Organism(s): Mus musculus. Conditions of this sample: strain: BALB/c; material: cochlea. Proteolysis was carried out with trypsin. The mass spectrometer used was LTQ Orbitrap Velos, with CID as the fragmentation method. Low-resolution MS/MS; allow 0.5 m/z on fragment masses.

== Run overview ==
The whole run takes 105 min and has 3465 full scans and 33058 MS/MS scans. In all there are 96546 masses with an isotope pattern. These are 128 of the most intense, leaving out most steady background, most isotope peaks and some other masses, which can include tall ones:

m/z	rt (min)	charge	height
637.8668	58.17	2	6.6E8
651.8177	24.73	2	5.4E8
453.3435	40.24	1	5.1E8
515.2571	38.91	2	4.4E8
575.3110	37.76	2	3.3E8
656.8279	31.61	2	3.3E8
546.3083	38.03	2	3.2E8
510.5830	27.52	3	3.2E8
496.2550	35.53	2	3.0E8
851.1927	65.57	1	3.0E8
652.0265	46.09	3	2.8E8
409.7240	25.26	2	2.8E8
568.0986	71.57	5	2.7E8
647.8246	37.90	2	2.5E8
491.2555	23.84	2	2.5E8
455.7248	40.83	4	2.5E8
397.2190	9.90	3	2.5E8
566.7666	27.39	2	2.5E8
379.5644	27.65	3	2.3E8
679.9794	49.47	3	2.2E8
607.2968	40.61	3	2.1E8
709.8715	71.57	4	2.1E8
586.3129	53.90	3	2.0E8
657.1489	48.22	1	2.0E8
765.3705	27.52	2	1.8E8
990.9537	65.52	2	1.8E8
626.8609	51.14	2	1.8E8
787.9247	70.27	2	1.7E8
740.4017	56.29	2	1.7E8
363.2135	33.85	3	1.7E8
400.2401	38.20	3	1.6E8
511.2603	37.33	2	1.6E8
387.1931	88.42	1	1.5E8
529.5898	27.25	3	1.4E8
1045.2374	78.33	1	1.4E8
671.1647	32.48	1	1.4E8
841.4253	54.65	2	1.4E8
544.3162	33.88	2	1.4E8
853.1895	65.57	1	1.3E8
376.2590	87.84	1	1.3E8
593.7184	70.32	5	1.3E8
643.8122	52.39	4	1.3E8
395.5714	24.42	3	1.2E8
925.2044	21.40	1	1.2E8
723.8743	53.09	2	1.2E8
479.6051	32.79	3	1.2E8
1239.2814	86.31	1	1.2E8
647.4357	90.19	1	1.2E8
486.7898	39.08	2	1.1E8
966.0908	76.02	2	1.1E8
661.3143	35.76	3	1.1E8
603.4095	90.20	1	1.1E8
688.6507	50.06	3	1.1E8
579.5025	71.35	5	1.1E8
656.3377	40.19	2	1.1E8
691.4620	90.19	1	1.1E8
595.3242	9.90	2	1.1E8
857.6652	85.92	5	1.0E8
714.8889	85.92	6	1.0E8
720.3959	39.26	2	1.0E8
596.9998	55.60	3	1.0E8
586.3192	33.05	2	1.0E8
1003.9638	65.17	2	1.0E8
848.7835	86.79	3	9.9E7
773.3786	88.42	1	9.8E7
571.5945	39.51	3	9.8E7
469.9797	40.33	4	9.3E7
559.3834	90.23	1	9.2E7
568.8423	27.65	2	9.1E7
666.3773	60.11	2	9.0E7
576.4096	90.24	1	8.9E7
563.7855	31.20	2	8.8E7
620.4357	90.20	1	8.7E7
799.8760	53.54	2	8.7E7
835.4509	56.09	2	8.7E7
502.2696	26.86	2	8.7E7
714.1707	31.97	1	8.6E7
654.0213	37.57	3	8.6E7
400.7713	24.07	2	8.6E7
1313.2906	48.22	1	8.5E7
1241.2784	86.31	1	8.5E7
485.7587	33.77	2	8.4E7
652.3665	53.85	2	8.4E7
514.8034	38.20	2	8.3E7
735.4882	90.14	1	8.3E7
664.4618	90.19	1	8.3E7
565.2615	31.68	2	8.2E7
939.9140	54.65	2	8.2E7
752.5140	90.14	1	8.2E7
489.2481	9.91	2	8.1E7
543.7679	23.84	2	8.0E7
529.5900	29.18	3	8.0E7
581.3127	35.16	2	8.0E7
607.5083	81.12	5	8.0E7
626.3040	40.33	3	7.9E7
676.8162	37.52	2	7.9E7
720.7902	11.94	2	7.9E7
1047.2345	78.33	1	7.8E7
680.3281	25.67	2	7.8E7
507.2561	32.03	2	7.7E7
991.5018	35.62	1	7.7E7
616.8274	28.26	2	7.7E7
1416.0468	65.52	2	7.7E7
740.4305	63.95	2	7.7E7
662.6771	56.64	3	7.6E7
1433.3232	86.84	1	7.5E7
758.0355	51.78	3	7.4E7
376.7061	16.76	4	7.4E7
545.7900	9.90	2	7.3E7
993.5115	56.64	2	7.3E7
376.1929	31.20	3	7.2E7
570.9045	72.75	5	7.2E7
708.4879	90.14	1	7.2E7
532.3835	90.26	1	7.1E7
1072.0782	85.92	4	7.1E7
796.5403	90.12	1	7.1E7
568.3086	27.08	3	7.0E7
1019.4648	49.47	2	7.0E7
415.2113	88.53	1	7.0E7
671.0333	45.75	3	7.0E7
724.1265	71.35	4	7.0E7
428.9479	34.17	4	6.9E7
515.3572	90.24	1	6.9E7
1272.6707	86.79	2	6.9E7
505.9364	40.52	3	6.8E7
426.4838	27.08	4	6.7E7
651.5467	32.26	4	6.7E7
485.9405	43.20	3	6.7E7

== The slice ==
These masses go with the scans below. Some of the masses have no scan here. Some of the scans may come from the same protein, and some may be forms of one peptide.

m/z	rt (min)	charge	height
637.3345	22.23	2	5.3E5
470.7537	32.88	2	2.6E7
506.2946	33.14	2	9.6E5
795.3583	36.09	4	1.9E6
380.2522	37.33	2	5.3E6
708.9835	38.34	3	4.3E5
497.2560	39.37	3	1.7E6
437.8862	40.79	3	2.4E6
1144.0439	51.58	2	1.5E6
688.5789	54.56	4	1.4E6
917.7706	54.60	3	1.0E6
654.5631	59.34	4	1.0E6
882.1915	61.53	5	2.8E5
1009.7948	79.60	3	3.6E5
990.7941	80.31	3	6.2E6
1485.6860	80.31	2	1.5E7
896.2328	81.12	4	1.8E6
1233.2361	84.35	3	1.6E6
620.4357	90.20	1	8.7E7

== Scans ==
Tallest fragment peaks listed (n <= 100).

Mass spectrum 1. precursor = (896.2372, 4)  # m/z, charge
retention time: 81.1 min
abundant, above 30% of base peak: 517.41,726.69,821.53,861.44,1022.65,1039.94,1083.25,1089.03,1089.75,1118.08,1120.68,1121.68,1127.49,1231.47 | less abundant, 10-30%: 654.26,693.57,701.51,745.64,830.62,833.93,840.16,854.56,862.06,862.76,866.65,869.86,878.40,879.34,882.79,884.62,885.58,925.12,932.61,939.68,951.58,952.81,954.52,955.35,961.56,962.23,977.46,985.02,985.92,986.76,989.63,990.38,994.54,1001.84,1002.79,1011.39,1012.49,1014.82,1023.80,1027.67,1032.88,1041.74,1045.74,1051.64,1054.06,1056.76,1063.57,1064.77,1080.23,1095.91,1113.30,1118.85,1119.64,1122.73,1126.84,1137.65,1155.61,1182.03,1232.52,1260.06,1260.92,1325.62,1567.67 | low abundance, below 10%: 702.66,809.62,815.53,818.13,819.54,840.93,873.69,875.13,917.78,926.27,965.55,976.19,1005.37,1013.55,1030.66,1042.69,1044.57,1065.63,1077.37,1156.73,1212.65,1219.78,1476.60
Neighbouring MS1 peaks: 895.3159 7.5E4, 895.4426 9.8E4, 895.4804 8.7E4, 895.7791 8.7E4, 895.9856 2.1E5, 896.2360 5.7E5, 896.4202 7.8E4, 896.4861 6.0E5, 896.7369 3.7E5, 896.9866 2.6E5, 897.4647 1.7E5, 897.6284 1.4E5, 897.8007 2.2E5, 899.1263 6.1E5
Identified fragments: y11 1120.68; y8 861.44; b25 2+ 1231.47; y11 isotope 1121.68; b23 2+ 1118.08; b22 2+ 1089.75; y5 517.41; b21 2+ 1039.94; y9 932.61; b12 1155.61; b19 2+ 962.23; y10 1063.57; b12-H2O 1137.65; b17 2+ 862.06; y7 701.51; b12 isotope 1156.73; y12 1219.78
Top candidate: LIASVADDEAAVPN[Deamidated]NKITVVGVGQVGMAC[Carbamidomethyl]AISILGK
Conf.: 30%
Other candidates: LIASVADDEAAVPNN[Deamidated]KITVVGVGQVGMAC[Carbamidomethyl]AISILGK - 30%; LIASVADDEAAVPNNKITVVGVGQVGMAC[Carbamidomethyl]AISILGK with an M+1 precursor - 15%
From: L-lactate dehydrogenase B chain (Ldhb, P16125), if the peptide is right

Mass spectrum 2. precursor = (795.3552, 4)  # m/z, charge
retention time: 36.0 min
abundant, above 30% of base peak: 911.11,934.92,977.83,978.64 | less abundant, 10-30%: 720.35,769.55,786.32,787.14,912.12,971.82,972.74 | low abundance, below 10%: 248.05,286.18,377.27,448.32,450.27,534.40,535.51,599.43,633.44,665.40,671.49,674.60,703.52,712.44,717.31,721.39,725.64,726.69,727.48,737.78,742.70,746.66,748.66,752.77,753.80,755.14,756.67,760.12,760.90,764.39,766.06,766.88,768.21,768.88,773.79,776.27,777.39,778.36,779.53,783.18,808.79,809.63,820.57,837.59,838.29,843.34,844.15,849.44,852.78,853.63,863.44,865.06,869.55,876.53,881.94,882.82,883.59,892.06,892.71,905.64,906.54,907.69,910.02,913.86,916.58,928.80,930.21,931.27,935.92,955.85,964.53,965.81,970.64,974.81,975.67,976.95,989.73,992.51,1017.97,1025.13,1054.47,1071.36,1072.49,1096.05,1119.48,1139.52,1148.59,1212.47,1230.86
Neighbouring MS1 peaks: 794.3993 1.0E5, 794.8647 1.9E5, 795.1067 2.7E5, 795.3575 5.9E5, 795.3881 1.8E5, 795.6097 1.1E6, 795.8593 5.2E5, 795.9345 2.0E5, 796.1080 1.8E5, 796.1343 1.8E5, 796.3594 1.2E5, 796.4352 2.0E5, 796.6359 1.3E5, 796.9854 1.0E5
Identified fragments: none
Top candidate: unidentified

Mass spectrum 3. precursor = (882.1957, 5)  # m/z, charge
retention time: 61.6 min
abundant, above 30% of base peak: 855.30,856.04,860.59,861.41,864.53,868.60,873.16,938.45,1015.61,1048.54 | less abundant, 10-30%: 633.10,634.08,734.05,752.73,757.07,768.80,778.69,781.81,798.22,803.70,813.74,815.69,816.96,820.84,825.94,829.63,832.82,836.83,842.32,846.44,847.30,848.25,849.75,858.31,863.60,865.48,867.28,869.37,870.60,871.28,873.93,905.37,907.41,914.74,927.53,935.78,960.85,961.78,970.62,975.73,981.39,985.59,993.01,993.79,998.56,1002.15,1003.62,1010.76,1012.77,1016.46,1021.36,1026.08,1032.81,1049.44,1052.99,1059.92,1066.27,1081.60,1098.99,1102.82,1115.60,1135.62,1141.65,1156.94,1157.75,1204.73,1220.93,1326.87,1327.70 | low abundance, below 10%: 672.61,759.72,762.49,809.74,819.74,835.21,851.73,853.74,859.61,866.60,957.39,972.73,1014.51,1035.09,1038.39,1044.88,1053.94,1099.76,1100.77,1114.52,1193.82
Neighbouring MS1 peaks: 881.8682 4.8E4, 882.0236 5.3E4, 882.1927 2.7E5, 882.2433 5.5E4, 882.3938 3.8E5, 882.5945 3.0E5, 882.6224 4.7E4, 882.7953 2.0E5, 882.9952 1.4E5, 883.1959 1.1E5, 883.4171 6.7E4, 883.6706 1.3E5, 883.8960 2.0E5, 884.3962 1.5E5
Identified fragments: y26 3+ 1015.61; y27 3+ 1048.54; y24 3+ 938.45; y23 2+ 1326.87
Top candidate: AYHPQC[Carbamidomethyl]FTC[Carbamidomethyl]VVC[Carbamidomethyl]AC[Carbamidomethyl]PLEGTSFIVDQANQPHC[Carbamidomethyl]VPDYHK with an M+1 precursor
Conf.: 15%
Other candidates: AYHPQC[Carbamidomethyl]FTC[Carbamidomethyl]VVC[Carbamidomethyl]AC[Carbamidomethyl]PLEGTSFIVDQAN[Deamidated]QPHC[Carbamidomethyl]VPDYHK - 10%; AYHPQC[Carbamidomethyl]FTC[Carbamidomethyl]VVC[Carbamidomethyl]AC[Carbamidomethyl]PLEGTSFIVDQANQ[Deamidated]PHC[Carbamidomethyl]VPDYHK - 5%
From: Zyxin (Zyx, Q62523), if the peptide is right

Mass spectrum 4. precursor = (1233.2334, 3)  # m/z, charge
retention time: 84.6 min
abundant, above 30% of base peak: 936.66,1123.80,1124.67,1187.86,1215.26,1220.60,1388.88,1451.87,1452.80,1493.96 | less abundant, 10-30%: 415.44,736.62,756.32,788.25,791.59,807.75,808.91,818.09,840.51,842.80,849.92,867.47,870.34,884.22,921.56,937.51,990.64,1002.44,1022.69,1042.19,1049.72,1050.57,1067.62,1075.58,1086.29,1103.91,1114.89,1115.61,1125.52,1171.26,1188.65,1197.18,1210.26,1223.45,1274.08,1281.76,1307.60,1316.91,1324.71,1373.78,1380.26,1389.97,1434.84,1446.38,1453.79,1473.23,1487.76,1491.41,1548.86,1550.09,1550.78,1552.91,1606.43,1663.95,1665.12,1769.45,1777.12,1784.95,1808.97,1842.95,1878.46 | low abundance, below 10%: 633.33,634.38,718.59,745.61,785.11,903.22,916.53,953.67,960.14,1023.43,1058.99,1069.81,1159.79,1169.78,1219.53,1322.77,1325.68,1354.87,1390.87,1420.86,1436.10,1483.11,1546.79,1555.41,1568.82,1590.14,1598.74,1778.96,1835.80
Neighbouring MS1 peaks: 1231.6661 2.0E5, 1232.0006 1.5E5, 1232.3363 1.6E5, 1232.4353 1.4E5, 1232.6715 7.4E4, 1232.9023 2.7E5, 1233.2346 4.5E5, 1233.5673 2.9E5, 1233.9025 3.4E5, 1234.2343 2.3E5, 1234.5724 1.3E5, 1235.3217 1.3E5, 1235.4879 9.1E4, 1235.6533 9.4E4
Identified fragments: b12 1451.87; y19 2+ 1123.80; y8 936.66; b12 isotope 1452.80; y12 1388.88; b18 2+ or y18 2+ 1075.58; y6 736.62; y13 or b13 1548.86; y21 2+ 1281.76; y9 1049.72; y15 1777.12; b24 2+ 1446.38; y12 isotope 1389.97; y8 isotope 937.51; y14 or y28 2+ 1663.95; y7 807.75; b8 921.56; b11 1322.77; b26 2+ 1555.41
Top candidate: WKGFTDADNTWEPEEN[Deamidated]LDC[Carbamidomethyl]PELIEAFLNSQK
Conf.: 45%
Other candidates: WKGFTDADNTWEPEENLDC[Carbamidomethyl]PELIEAFLNSQK with an M+1 precursor - 30%; WKGFTDADN[Deamidated]TWEPEENLDC[Carbamidomethyl]PELIEAFLNSQK - 5%
From: a variant or close relative of Chromobox protein homolog 3 (Cbx3, P23198)

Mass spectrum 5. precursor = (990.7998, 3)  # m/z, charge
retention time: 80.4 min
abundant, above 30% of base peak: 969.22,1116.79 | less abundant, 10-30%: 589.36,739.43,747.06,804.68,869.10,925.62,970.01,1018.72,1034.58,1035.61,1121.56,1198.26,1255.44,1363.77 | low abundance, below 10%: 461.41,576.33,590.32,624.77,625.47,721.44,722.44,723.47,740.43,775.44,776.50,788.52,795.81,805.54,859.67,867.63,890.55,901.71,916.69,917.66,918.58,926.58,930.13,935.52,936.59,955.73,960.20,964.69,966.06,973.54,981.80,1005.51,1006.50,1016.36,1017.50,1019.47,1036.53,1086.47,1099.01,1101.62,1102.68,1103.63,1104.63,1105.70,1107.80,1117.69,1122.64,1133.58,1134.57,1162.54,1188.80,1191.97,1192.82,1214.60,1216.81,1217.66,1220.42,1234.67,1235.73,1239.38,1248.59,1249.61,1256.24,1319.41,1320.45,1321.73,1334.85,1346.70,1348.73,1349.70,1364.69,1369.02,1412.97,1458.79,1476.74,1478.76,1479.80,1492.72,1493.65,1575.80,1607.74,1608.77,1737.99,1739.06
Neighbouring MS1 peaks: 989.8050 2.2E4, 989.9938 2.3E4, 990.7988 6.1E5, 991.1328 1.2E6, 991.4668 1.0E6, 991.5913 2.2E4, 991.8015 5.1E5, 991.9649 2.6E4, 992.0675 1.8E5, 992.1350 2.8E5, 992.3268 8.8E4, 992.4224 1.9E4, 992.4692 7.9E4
Identified fragments: y16 2+ 969.22; y19 2+ 1116.79; y15 2+ 925.62; b9 1034.58; y13 2+ 804.68; y12 2+ 747.06; y17 2+ 1018.72; y14 2+ 869.10; y20 2+ 1198.26; y21 2+ or b22 2+ 1255.44; b6 739.43; b12 1363.77; b9 isotope 1035.61; b10 1121.56; y5 589.36; b9-NH3 1017.50; y22 2+ 1319.41; b6 isotope 740.43; b13 1478.76; y6 775.44; y12 1492.72; y8 1005.51; y3 461.41; y10 1248.59; b23 2+ 1348.73; b8 935.52; y13 1607.74; b12 isotope 1364.69; b6-H2O 721.44; b11 1234.67; b10-H2O 1103.63; y12 isotope 1493.65; b10 isotope 1122.64; b13 isotope 1479.80; y10 isotope 1249.61; y7 890.55; y9 1133.58; y8 isotope 1006.50; b5 576.33; y6 isotope 776.50; y5 isotope 590.32; b12-NH3 1346.70; y10 2+ 624.77; b8 isotope 936.59; b14 2+ 788.52; b11 isotope 1235.73; b14 1575.80; y9 isotope 1134.57; y13 isotope 1608.77
Top candidate: SFVQNYPVVSIEDPFDQDDWGAWQK
Conf.: 90%
From: Alpha-enolase (Eno1, P17182)

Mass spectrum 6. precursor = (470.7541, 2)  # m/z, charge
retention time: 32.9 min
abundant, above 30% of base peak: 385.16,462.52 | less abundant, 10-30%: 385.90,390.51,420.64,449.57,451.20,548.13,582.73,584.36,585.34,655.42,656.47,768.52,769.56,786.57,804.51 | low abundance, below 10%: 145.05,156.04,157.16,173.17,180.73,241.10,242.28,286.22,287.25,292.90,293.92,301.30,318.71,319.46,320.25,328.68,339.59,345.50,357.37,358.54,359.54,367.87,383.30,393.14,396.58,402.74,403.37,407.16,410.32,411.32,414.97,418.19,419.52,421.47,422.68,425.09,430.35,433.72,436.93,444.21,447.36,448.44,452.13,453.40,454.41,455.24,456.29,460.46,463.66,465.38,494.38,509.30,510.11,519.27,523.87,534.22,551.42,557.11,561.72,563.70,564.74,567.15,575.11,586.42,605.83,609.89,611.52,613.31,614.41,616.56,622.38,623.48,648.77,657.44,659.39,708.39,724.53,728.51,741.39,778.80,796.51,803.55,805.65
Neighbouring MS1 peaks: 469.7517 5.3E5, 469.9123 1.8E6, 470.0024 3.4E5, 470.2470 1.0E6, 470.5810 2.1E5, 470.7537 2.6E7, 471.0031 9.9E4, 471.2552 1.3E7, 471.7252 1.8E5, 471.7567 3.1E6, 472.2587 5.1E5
Identified fragments: none
Top candidate: none found

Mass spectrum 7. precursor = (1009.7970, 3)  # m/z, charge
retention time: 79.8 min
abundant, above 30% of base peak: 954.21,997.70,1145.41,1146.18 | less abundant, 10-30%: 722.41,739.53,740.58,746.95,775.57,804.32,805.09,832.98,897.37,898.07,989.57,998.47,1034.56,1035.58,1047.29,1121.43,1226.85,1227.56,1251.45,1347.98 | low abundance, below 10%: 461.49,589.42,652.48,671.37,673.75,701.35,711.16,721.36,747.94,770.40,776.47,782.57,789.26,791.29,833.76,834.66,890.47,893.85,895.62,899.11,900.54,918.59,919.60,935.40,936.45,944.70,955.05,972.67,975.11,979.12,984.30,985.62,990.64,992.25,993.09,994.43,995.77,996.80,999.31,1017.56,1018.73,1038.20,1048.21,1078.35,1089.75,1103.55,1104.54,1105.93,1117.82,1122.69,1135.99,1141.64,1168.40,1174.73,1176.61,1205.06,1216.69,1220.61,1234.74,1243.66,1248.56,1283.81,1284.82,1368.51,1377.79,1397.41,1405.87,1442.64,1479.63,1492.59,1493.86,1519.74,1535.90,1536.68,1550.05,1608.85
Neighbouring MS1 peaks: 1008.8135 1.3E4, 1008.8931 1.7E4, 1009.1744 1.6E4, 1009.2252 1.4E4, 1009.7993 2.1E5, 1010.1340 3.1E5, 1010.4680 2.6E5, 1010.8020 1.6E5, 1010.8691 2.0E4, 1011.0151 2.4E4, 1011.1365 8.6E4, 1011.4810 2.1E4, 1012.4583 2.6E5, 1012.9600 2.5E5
Identified fragments: none
Top candidate: not identified

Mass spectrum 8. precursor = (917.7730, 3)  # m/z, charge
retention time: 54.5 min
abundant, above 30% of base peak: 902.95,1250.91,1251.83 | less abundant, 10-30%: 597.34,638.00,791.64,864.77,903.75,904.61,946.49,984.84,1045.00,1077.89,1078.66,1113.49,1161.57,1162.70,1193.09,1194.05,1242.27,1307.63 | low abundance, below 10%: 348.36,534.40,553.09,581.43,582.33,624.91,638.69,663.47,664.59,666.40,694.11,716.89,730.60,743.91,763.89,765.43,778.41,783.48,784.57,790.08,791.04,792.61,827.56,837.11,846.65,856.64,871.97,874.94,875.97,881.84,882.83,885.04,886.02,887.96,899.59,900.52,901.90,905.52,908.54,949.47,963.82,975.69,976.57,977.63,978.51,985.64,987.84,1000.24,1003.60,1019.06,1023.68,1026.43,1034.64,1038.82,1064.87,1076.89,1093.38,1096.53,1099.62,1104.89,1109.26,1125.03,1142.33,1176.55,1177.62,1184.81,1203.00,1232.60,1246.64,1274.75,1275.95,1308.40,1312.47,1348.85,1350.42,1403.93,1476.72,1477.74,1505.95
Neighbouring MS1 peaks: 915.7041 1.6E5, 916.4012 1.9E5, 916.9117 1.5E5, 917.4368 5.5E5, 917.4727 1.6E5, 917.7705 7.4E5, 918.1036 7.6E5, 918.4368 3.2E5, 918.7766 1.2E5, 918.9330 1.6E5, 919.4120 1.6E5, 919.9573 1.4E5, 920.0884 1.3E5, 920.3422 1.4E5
Identified fragments: y24 2+ 1250.91; y18 2+ 902.95; y19 2+ 984.84; y12 1161.57; y24-H2O 2+ 1242.27; y21 2+ 1077.89; y25 2+ 1307.63; b8 946.49; b5 597.34; y13 2+ 638.00; y8 791.64; y9 904.61; b19 2+ 1045.00; y22 2+ 1113.49; b7-H2O 765.43; y7 663.47; b13 1477.74; y10 975.69; b7 783.48; y14 1403.93; y20 2+ 1034.64; b6-H2O 666.40; y7 isotope 664.59; y9 isotope 905.52; b9 1003.60; y6 534.40; y8 isotope 792.61; y10 isotope 976.57
Top candidate: HIDC[Carbamidomethyl]ASVYGN[Deamidated]ETEIGEALKESVGSGK
Conf.: 60%
Other candidates: HIDC[Carbamidomethyl]ASVYGNETEIGEALKESVGSGK with an M+1 precursor - 10%
From: Aldo-keto reductase family 1 member A1 (Akr1a1, Q9JII6), if the peptide is right

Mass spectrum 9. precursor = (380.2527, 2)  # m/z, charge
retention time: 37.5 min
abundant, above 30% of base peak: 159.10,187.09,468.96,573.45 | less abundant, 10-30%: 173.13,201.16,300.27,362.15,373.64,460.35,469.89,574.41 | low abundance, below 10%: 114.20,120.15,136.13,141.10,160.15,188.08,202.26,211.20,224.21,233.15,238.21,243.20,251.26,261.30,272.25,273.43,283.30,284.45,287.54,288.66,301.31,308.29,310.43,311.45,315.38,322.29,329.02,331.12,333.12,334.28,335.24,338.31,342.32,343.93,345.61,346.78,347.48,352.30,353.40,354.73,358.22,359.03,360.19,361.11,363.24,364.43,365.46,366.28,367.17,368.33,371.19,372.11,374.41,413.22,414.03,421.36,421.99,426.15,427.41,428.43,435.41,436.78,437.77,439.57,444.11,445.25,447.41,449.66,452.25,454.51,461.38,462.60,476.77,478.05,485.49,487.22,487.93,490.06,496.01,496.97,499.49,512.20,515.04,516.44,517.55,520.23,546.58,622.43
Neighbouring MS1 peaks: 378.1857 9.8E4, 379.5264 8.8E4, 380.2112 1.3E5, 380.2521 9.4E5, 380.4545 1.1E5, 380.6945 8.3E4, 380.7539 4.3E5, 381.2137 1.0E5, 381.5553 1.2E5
Identified fragments: none
Top candidate: unknown

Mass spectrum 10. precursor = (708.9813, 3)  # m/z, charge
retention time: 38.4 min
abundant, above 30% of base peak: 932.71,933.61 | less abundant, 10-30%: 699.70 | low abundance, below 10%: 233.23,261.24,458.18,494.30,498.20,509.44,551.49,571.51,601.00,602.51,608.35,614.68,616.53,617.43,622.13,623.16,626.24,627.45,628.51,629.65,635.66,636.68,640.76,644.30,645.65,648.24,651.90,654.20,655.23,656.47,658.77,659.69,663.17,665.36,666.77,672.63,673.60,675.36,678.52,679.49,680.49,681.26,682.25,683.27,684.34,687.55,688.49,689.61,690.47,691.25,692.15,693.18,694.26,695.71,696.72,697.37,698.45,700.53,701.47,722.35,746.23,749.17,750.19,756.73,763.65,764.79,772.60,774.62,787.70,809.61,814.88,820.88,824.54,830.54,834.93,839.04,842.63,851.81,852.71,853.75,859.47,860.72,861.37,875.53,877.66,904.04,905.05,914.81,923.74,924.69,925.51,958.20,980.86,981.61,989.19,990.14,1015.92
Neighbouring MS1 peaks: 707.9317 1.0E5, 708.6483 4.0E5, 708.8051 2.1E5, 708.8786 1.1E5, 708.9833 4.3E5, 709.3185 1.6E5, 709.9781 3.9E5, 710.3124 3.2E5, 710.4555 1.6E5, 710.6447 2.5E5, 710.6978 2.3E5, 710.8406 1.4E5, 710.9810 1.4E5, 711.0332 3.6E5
Identified fragments: y16 2+ 932.71; a2 233.23; y4 494.30; b2 261.24; y5 608.35
Top candidate: FLGSN[Deamidated]DEEMSYENNPHIK
Conf.: 40%
Other candidates: FLGSNDEEMSYENNPHIK with an M+1 precursor - 25%; FLGSNDEEMSYEN[Deamidated]NPHIK - 15%
From: Collagen alpha-1(XI) chain (Col11a1, Q61245)

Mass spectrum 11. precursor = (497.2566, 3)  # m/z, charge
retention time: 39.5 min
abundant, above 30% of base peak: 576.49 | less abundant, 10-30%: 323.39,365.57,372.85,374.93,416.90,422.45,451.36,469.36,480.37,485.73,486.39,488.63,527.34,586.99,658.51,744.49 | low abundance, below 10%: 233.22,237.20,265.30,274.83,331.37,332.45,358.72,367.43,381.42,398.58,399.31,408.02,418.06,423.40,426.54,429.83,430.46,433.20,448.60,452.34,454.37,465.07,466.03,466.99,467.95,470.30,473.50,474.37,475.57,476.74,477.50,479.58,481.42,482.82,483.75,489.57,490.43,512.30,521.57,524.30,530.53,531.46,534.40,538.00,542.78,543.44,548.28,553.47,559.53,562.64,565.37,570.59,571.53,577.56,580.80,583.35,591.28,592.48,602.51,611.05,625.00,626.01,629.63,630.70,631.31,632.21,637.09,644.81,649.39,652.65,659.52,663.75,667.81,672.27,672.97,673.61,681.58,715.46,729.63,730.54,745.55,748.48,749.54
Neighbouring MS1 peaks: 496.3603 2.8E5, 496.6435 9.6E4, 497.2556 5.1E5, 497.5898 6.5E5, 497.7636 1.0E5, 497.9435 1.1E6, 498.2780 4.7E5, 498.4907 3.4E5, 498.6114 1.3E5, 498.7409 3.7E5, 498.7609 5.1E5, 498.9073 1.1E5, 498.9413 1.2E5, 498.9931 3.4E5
Identified fragments: y6 or b6 658.51; y8 2+ or b8 2+ 416.90; b4 433.20
Top candidate: TPHPPQSSQGPTQK
Conf.: 50%
From: Double homeobox B-like (Duxbl1, Q7TNE6), if the peptide is right

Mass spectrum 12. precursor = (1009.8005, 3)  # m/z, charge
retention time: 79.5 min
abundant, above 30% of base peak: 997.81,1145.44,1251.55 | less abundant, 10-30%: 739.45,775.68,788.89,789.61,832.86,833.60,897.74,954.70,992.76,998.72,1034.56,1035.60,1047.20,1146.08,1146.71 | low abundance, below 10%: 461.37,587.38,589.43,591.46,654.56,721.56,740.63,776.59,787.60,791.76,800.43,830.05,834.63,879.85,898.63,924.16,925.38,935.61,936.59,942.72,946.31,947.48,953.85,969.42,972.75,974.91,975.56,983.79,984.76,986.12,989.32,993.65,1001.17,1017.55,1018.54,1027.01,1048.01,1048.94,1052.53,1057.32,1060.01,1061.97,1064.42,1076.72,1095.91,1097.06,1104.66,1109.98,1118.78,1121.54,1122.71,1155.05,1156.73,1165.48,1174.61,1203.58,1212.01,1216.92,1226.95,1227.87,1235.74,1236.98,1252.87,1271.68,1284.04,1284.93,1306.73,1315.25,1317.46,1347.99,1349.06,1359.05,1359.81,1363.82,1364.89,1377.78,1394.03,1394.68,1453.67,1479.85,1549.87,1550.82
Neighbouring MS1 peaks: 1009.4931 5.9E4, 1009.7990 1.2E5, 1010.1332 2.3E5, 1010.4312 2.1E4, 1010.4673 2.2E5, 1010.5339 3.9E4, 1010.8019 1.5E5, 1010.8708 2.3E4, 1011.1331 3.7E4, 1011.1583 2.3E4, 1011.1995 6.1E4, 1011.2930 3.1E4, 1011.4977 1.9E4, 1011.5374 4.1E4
Against scan 5, this peptide measures about 57.00 Da heavier. The peaks in common include scan 5's b6, b8, b9, b10, b12, b14 2+, y3 and y5. Moved by the same mass, divided by the ion's charge: that scan's y7 to 947.48, y12 to 1549.87, y13 2+ to 832.86, y14 2+ to 897.74, y16 2+ to 997.81.
Identified fragments: y16 2+ 997.81; y19 2+ 1145.44; y14 2+ 897.74; b9 1034.56; y12 2+ or y6 775.68; y17 2+ 1047.20; b14 2+ 788.89; b6 739.45; y13 2+ 832.86; y7 947.48; b12 1363.82; b6 isotope 740.63; b8 935.61; y3 461.37; y5 589.43; b12 isotope 1364.89; b8 isotope 936.59; y12 isotope 1550.82; b10 1121.54; y12 1549.87
Top candidate: SFVQNYPVVSIEDPFDQDD[Carbamidomethyl]WGAWQK
Conf.: 60%
Other candidates: SFVQNYPVVSIEDPFDQD[Carbamidomethyl]DWGAWQK - 10%
From: Alpha-enolase (Eno1, P17182), if the peptide is right

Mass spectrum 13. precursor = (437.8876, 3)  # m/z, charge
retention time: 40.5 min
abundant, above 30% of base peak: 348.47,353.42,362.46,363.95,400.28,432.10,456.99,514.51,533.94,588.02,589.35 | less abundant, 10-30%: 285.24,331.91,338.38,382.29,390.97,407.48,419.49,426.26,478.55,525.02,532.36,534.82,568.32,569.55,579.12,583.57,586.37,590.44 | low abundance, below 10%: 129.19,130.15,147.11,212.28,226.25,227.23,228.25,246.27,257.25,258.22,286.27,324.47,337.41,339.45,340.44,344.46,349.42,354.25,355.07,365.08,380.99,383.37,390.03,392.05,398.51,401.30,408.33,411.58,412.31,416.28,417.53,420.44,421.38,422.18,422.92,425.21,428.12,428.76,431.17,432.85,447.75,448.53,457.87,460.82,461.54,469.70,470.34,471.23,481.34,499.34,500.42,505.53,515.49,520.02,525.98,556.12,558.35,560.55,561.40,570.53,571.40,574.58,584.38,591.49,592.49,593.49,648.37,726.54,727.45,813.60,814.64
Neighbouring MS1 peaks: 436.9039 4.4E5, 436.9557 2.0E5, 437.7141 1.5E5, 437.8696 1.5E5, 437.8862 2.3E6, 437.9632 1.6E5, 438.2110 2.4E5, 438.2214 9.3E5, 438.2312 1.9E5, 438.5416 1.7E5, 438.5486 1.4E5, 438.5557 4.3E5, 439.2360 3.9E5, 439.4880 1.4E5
Identified fragments: precursor-H2O 3+ 432.10; y7 2+ 456.99; b4 or y6 2+ 400.28; b10 2+ or y10-H2O 2+ 583.57; a3 285.24; b4-H2O 382.29; y5 2+ 331.91; b5 2+ 257.25; b8 2+ 469.70; y1 147.11; b4-H2O isotope 383.37; b2 226.25
Top candidate: QPSSLHQC[Carbamidomethyl]NLK
Conf.: 65%
From: Shugoshin 2A (Sgo2a, Q7TSY8), if the peptide is right

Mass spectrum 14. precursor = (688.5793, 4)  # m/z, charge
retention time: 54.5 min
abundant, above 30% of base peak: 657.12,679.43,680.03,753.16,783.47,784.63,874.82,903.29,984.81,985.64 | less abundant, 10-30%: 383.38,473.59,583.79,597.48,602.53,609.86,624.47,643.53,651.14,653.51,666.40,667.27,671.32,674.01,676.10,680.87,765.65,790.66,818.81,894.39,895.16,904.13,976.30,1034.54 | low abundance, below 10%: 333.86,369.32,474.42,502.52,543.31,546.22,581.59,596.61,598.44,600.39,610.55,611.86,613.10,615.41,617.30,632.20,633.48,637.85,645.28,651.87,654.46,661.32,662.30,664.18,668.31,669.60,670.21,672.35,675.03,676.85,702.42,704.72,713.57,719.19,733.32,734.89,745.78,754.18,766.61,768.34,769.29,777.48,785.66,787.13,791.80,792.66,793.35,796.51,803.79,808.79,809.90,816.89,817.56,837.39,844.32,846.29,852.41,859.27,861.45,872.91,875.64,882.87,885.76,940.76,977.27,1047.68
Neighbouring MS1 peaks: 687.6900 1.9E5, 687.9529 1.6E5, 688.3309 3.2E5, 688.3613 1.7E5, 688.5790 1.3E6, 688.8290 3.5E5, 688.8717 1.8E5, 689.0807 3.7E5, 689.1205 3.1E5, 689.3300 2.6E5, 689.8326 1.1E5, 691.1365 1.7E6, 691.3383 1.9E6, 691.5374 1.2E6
Identified fragments: y18 2+ 903.29; y19 2+ 984.81; y19 3+ 657.12; y15 2+ 753.16; b7 783.47; y17 2+ 874.82; y17 3+ 583.79; b11 2+ 624.47; y20 2+ 1034.54; y7-H2O 645.28; y15 3+ or b9 2+ 502.52; b21 3+ 769.29; y12 2+ 581.59; y14 2+ 702.42
Top candidate: HIDC[Carbamidomethyl]ASVYGN[Deamidated]ETEIGEALKESVGSGK
Conf.: 85%
Other candidates: HIDC[Carbamidomethyl]ASVYGNETEIGEALKESVGSGK with an M+1 precursor - 10%
From: Aldo-keto reductase family 1 member A1 (Akr1a1, Q9JII6)

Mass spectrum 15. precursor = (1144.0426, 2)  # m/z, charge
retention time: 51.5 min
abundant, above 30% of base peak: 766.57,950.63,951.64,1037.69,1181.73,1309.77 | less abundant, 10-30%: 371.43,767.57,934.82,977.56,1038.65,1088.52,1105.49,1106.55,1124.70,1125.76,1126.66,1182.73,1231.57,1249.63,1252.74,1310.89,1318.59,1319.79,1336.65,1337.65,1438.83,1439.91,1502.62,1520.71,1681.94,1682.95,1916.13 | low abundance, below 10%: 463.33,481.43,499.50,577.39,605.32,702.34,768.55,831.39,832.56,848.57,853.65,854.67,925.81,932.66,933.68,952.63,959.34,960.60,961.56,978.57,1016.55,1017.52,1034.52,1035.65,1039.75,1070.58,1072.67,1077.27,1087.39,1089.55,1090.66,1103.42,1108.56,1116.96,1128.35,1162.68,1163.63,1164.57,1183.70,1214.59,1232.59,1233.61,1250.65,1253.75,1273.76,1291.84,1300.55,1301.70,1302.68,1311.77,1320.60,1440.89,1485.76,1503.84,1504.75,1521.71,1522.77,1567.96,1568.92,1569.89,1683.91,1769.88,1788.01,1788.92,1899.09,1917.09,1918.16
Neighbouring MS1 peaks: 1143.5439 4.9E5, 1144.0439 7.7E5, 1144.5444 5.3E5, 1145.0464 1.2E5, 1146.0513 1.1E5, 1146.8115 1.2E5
Identified fragments: y9 950.63; y7 766.57; y12 1181.73; y9 isotope 951.64; y10 1037.69; y14 1309.77; y12 isotope 1182.73; y10 isotope 1038.65; b10 1105.49; y7 isotope 767.57; b13 1336.65; b10-NH3 1088.52; y15 1438.83; y14 isotope 1310.89; b15 1520.71; y11 1124.70; b13 isotope 1337.65; b13-H2O 1318.59; y15 isotope 1439.91; b10 isotope 1106.55; y18 2+ 934.82; b15-H2O 1502.62; b12 1249.63; y13 1252.74; y3 371.43; b8 977.56; y17 1681.94; b12-H2O 1231.57; y17 isotope 1682.95; b15 isotope 1521.71; y16 1567.96; b10-NH3 isotope 1089.55; y16 isotope 1568.92; b18 1788.01; b8-NH3 960.60; b7-NH3 831.39; y12-H2O 1163.63; b12 isotope 1250.65; y13 isotope 1253.75; b8 isotope 978.57; y4 499.50; b7 848.57; y8 853.65; y12-H2O isotope 1164.57; y4-H2O 481.43; b8-NH3 isotope 961.56; b5 605.32; b11 1162.68; b9-NH3 1017.52; b18 isotope 1788.92; b7-NH3 isotope 832.56; b9-H2O 1016.55; b9 1034.52; y14-H2O 1291.84; b18-H2O 1769.88; y8 isotope 854.67; a5 577.39; y20 2+ 1072.67; y9-H2O 932.66; b6-NH3 702.34
Top candidate: AAFEWNEEGAGSSPSPGLQPVR with an M+1 precursor
Conf.: 90%
From: Pigment epithelium-derived factor (Serpinf1, P97298)

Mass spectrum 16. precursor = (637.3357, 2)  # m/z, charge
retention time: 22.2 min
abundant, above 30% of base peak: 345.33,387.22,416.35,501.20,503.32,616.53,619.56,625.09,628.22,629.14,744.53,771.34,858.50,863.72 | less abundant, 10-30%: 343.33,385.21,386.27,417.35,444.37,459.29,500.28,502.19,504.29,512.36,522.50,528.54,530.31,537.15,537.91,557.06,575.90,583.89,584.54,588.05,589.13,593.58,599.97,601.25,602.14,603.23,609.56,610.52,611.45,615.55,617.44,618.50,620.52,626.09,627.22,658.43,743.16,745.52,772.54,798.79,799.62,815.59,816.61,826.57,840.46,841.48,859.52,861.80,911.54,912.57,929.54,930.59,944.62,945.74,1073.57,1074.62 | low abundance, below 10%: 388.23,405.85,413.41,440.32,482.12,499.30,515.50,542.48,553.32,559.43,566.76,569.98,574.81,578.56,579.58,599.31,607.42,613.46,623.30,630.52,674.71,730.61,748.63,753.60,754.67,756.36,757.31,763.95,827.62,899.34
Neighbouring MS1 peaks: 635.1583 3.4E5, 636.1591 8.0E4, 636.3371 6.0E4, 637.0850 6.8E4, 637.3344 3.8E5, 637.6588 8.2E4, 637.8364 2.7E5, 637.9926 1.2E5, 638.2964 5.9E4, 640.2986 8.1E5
Identified fragments: y4 416.35; precursor-H2O 2+ 628.22; y5 503.32; y3 345.33; b7 771.34; y6 616.53; b8 858.50; y7 744.53; b9 929.54; y11 2+ 588.05; y10 1073.57; y8 815.59; b9-H2O 911.54; b8-H2O 840.46; b8 isotope 859.52; y4 isotope 417.35; y6 isotope 617.44; y5 isotope 504.29; b4 459.29; y7 isotope 745.52; y9 944.62; y10 isotope 1074.62; b6 658.43; b9-H2O isotope 912.57; y8 isotope 816.61; b9 isotope 930.59; b5-H2O 512.36; b5 530.31; y9 isotope 945.74
Top candidate: VTEEAQISAPTK
Conf.: 99%
From: Collagen alpha-1(XI) chain (Col11a1, Q61245)

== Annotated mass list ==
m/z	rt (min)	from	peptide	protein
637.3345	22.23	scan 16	VTEEAQISAPTK	Col11a1
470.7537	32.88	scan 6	unknown	-
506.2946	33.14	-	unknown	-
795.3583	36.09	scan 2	unknown	-
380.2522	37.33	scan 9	unknown	-
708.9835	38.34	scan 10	FLGSN[Deamidated]DEEMSYENNPHIK (modification uncertain)	Col11a1
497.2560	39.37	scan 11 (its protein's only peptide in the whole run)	TPHPPQSSQGPTQK (uncertain)	Duxbl1, if the peptide is right (rests on one peptide)
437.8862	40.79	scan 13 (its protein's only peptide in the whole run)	QPSSLHQC[Carbamidomethyl]NLK (uncertain)	Sgo2a, if the peptide is right (rests on one peptide)
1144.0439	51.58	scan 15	AAFEWNEEGAGSSPSPGLQPVR with an M+1 precursor	Serpinf1
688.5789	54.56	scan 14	HIDC[Carbamidomethyl]ASVYGN[Deamidated]ETEIGEALKESVGSGK	Akr1a1
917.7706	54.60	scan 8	HIDC[Carbamidomethyl]ASVYGN[Deamidated]ETEIGEALKESVGSGK (uncertain)	Akr1a1, if the peptide is right
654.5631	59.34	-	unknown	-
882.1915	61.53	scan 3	AYHPQC[Carbamidomethyl]FTC[Carbamidomethyl]VVC[Carbamidomethyl]AC[Carbamidomethyl]PLEGTSFIVDQANQPHC[Carbamidomethyl]VPDYHK with an M+1 precursor (only a guess)	Zyx, if the peptide is right
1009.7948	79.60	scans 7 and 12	SFVQNYPVVSIEDPFDQDD[Carbamidomethyl]WGAWQK (uncertain)	Eno1, if the peptide is right
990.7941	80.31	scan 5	SFVQNYPVVSIEDPFDQDDWGAWQK	Eno1
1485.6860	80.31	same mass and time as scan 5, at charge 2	SFVQNYPVVSIEDPFDQDDWGAWQK	Eno1
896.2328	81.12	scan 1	LIASVADDEAAVPN[Deamidated]NKITVVGVGQVGMAC[Carbamidomethyl]AISILGK (only a guess)	Ldhb, if the peptide is right
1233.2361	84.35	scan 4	WKGFTDADNTWEPEEN[Deamidated]LDC[Carbamidomethyl]PELIEAFLNSQK (modification uncertain)	a variant or close relative of Cbx3
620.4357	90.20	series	probably an ethoxylated polymer, one of a series with steps of C2H4O	-

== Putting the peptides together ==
- Scans 10 and 16: 2 peptides of Collagen alpha-1(XI) chain (Col11a1, Q61245). These scans cover residues 75-86 and 1732-1749 of its 1804 residues.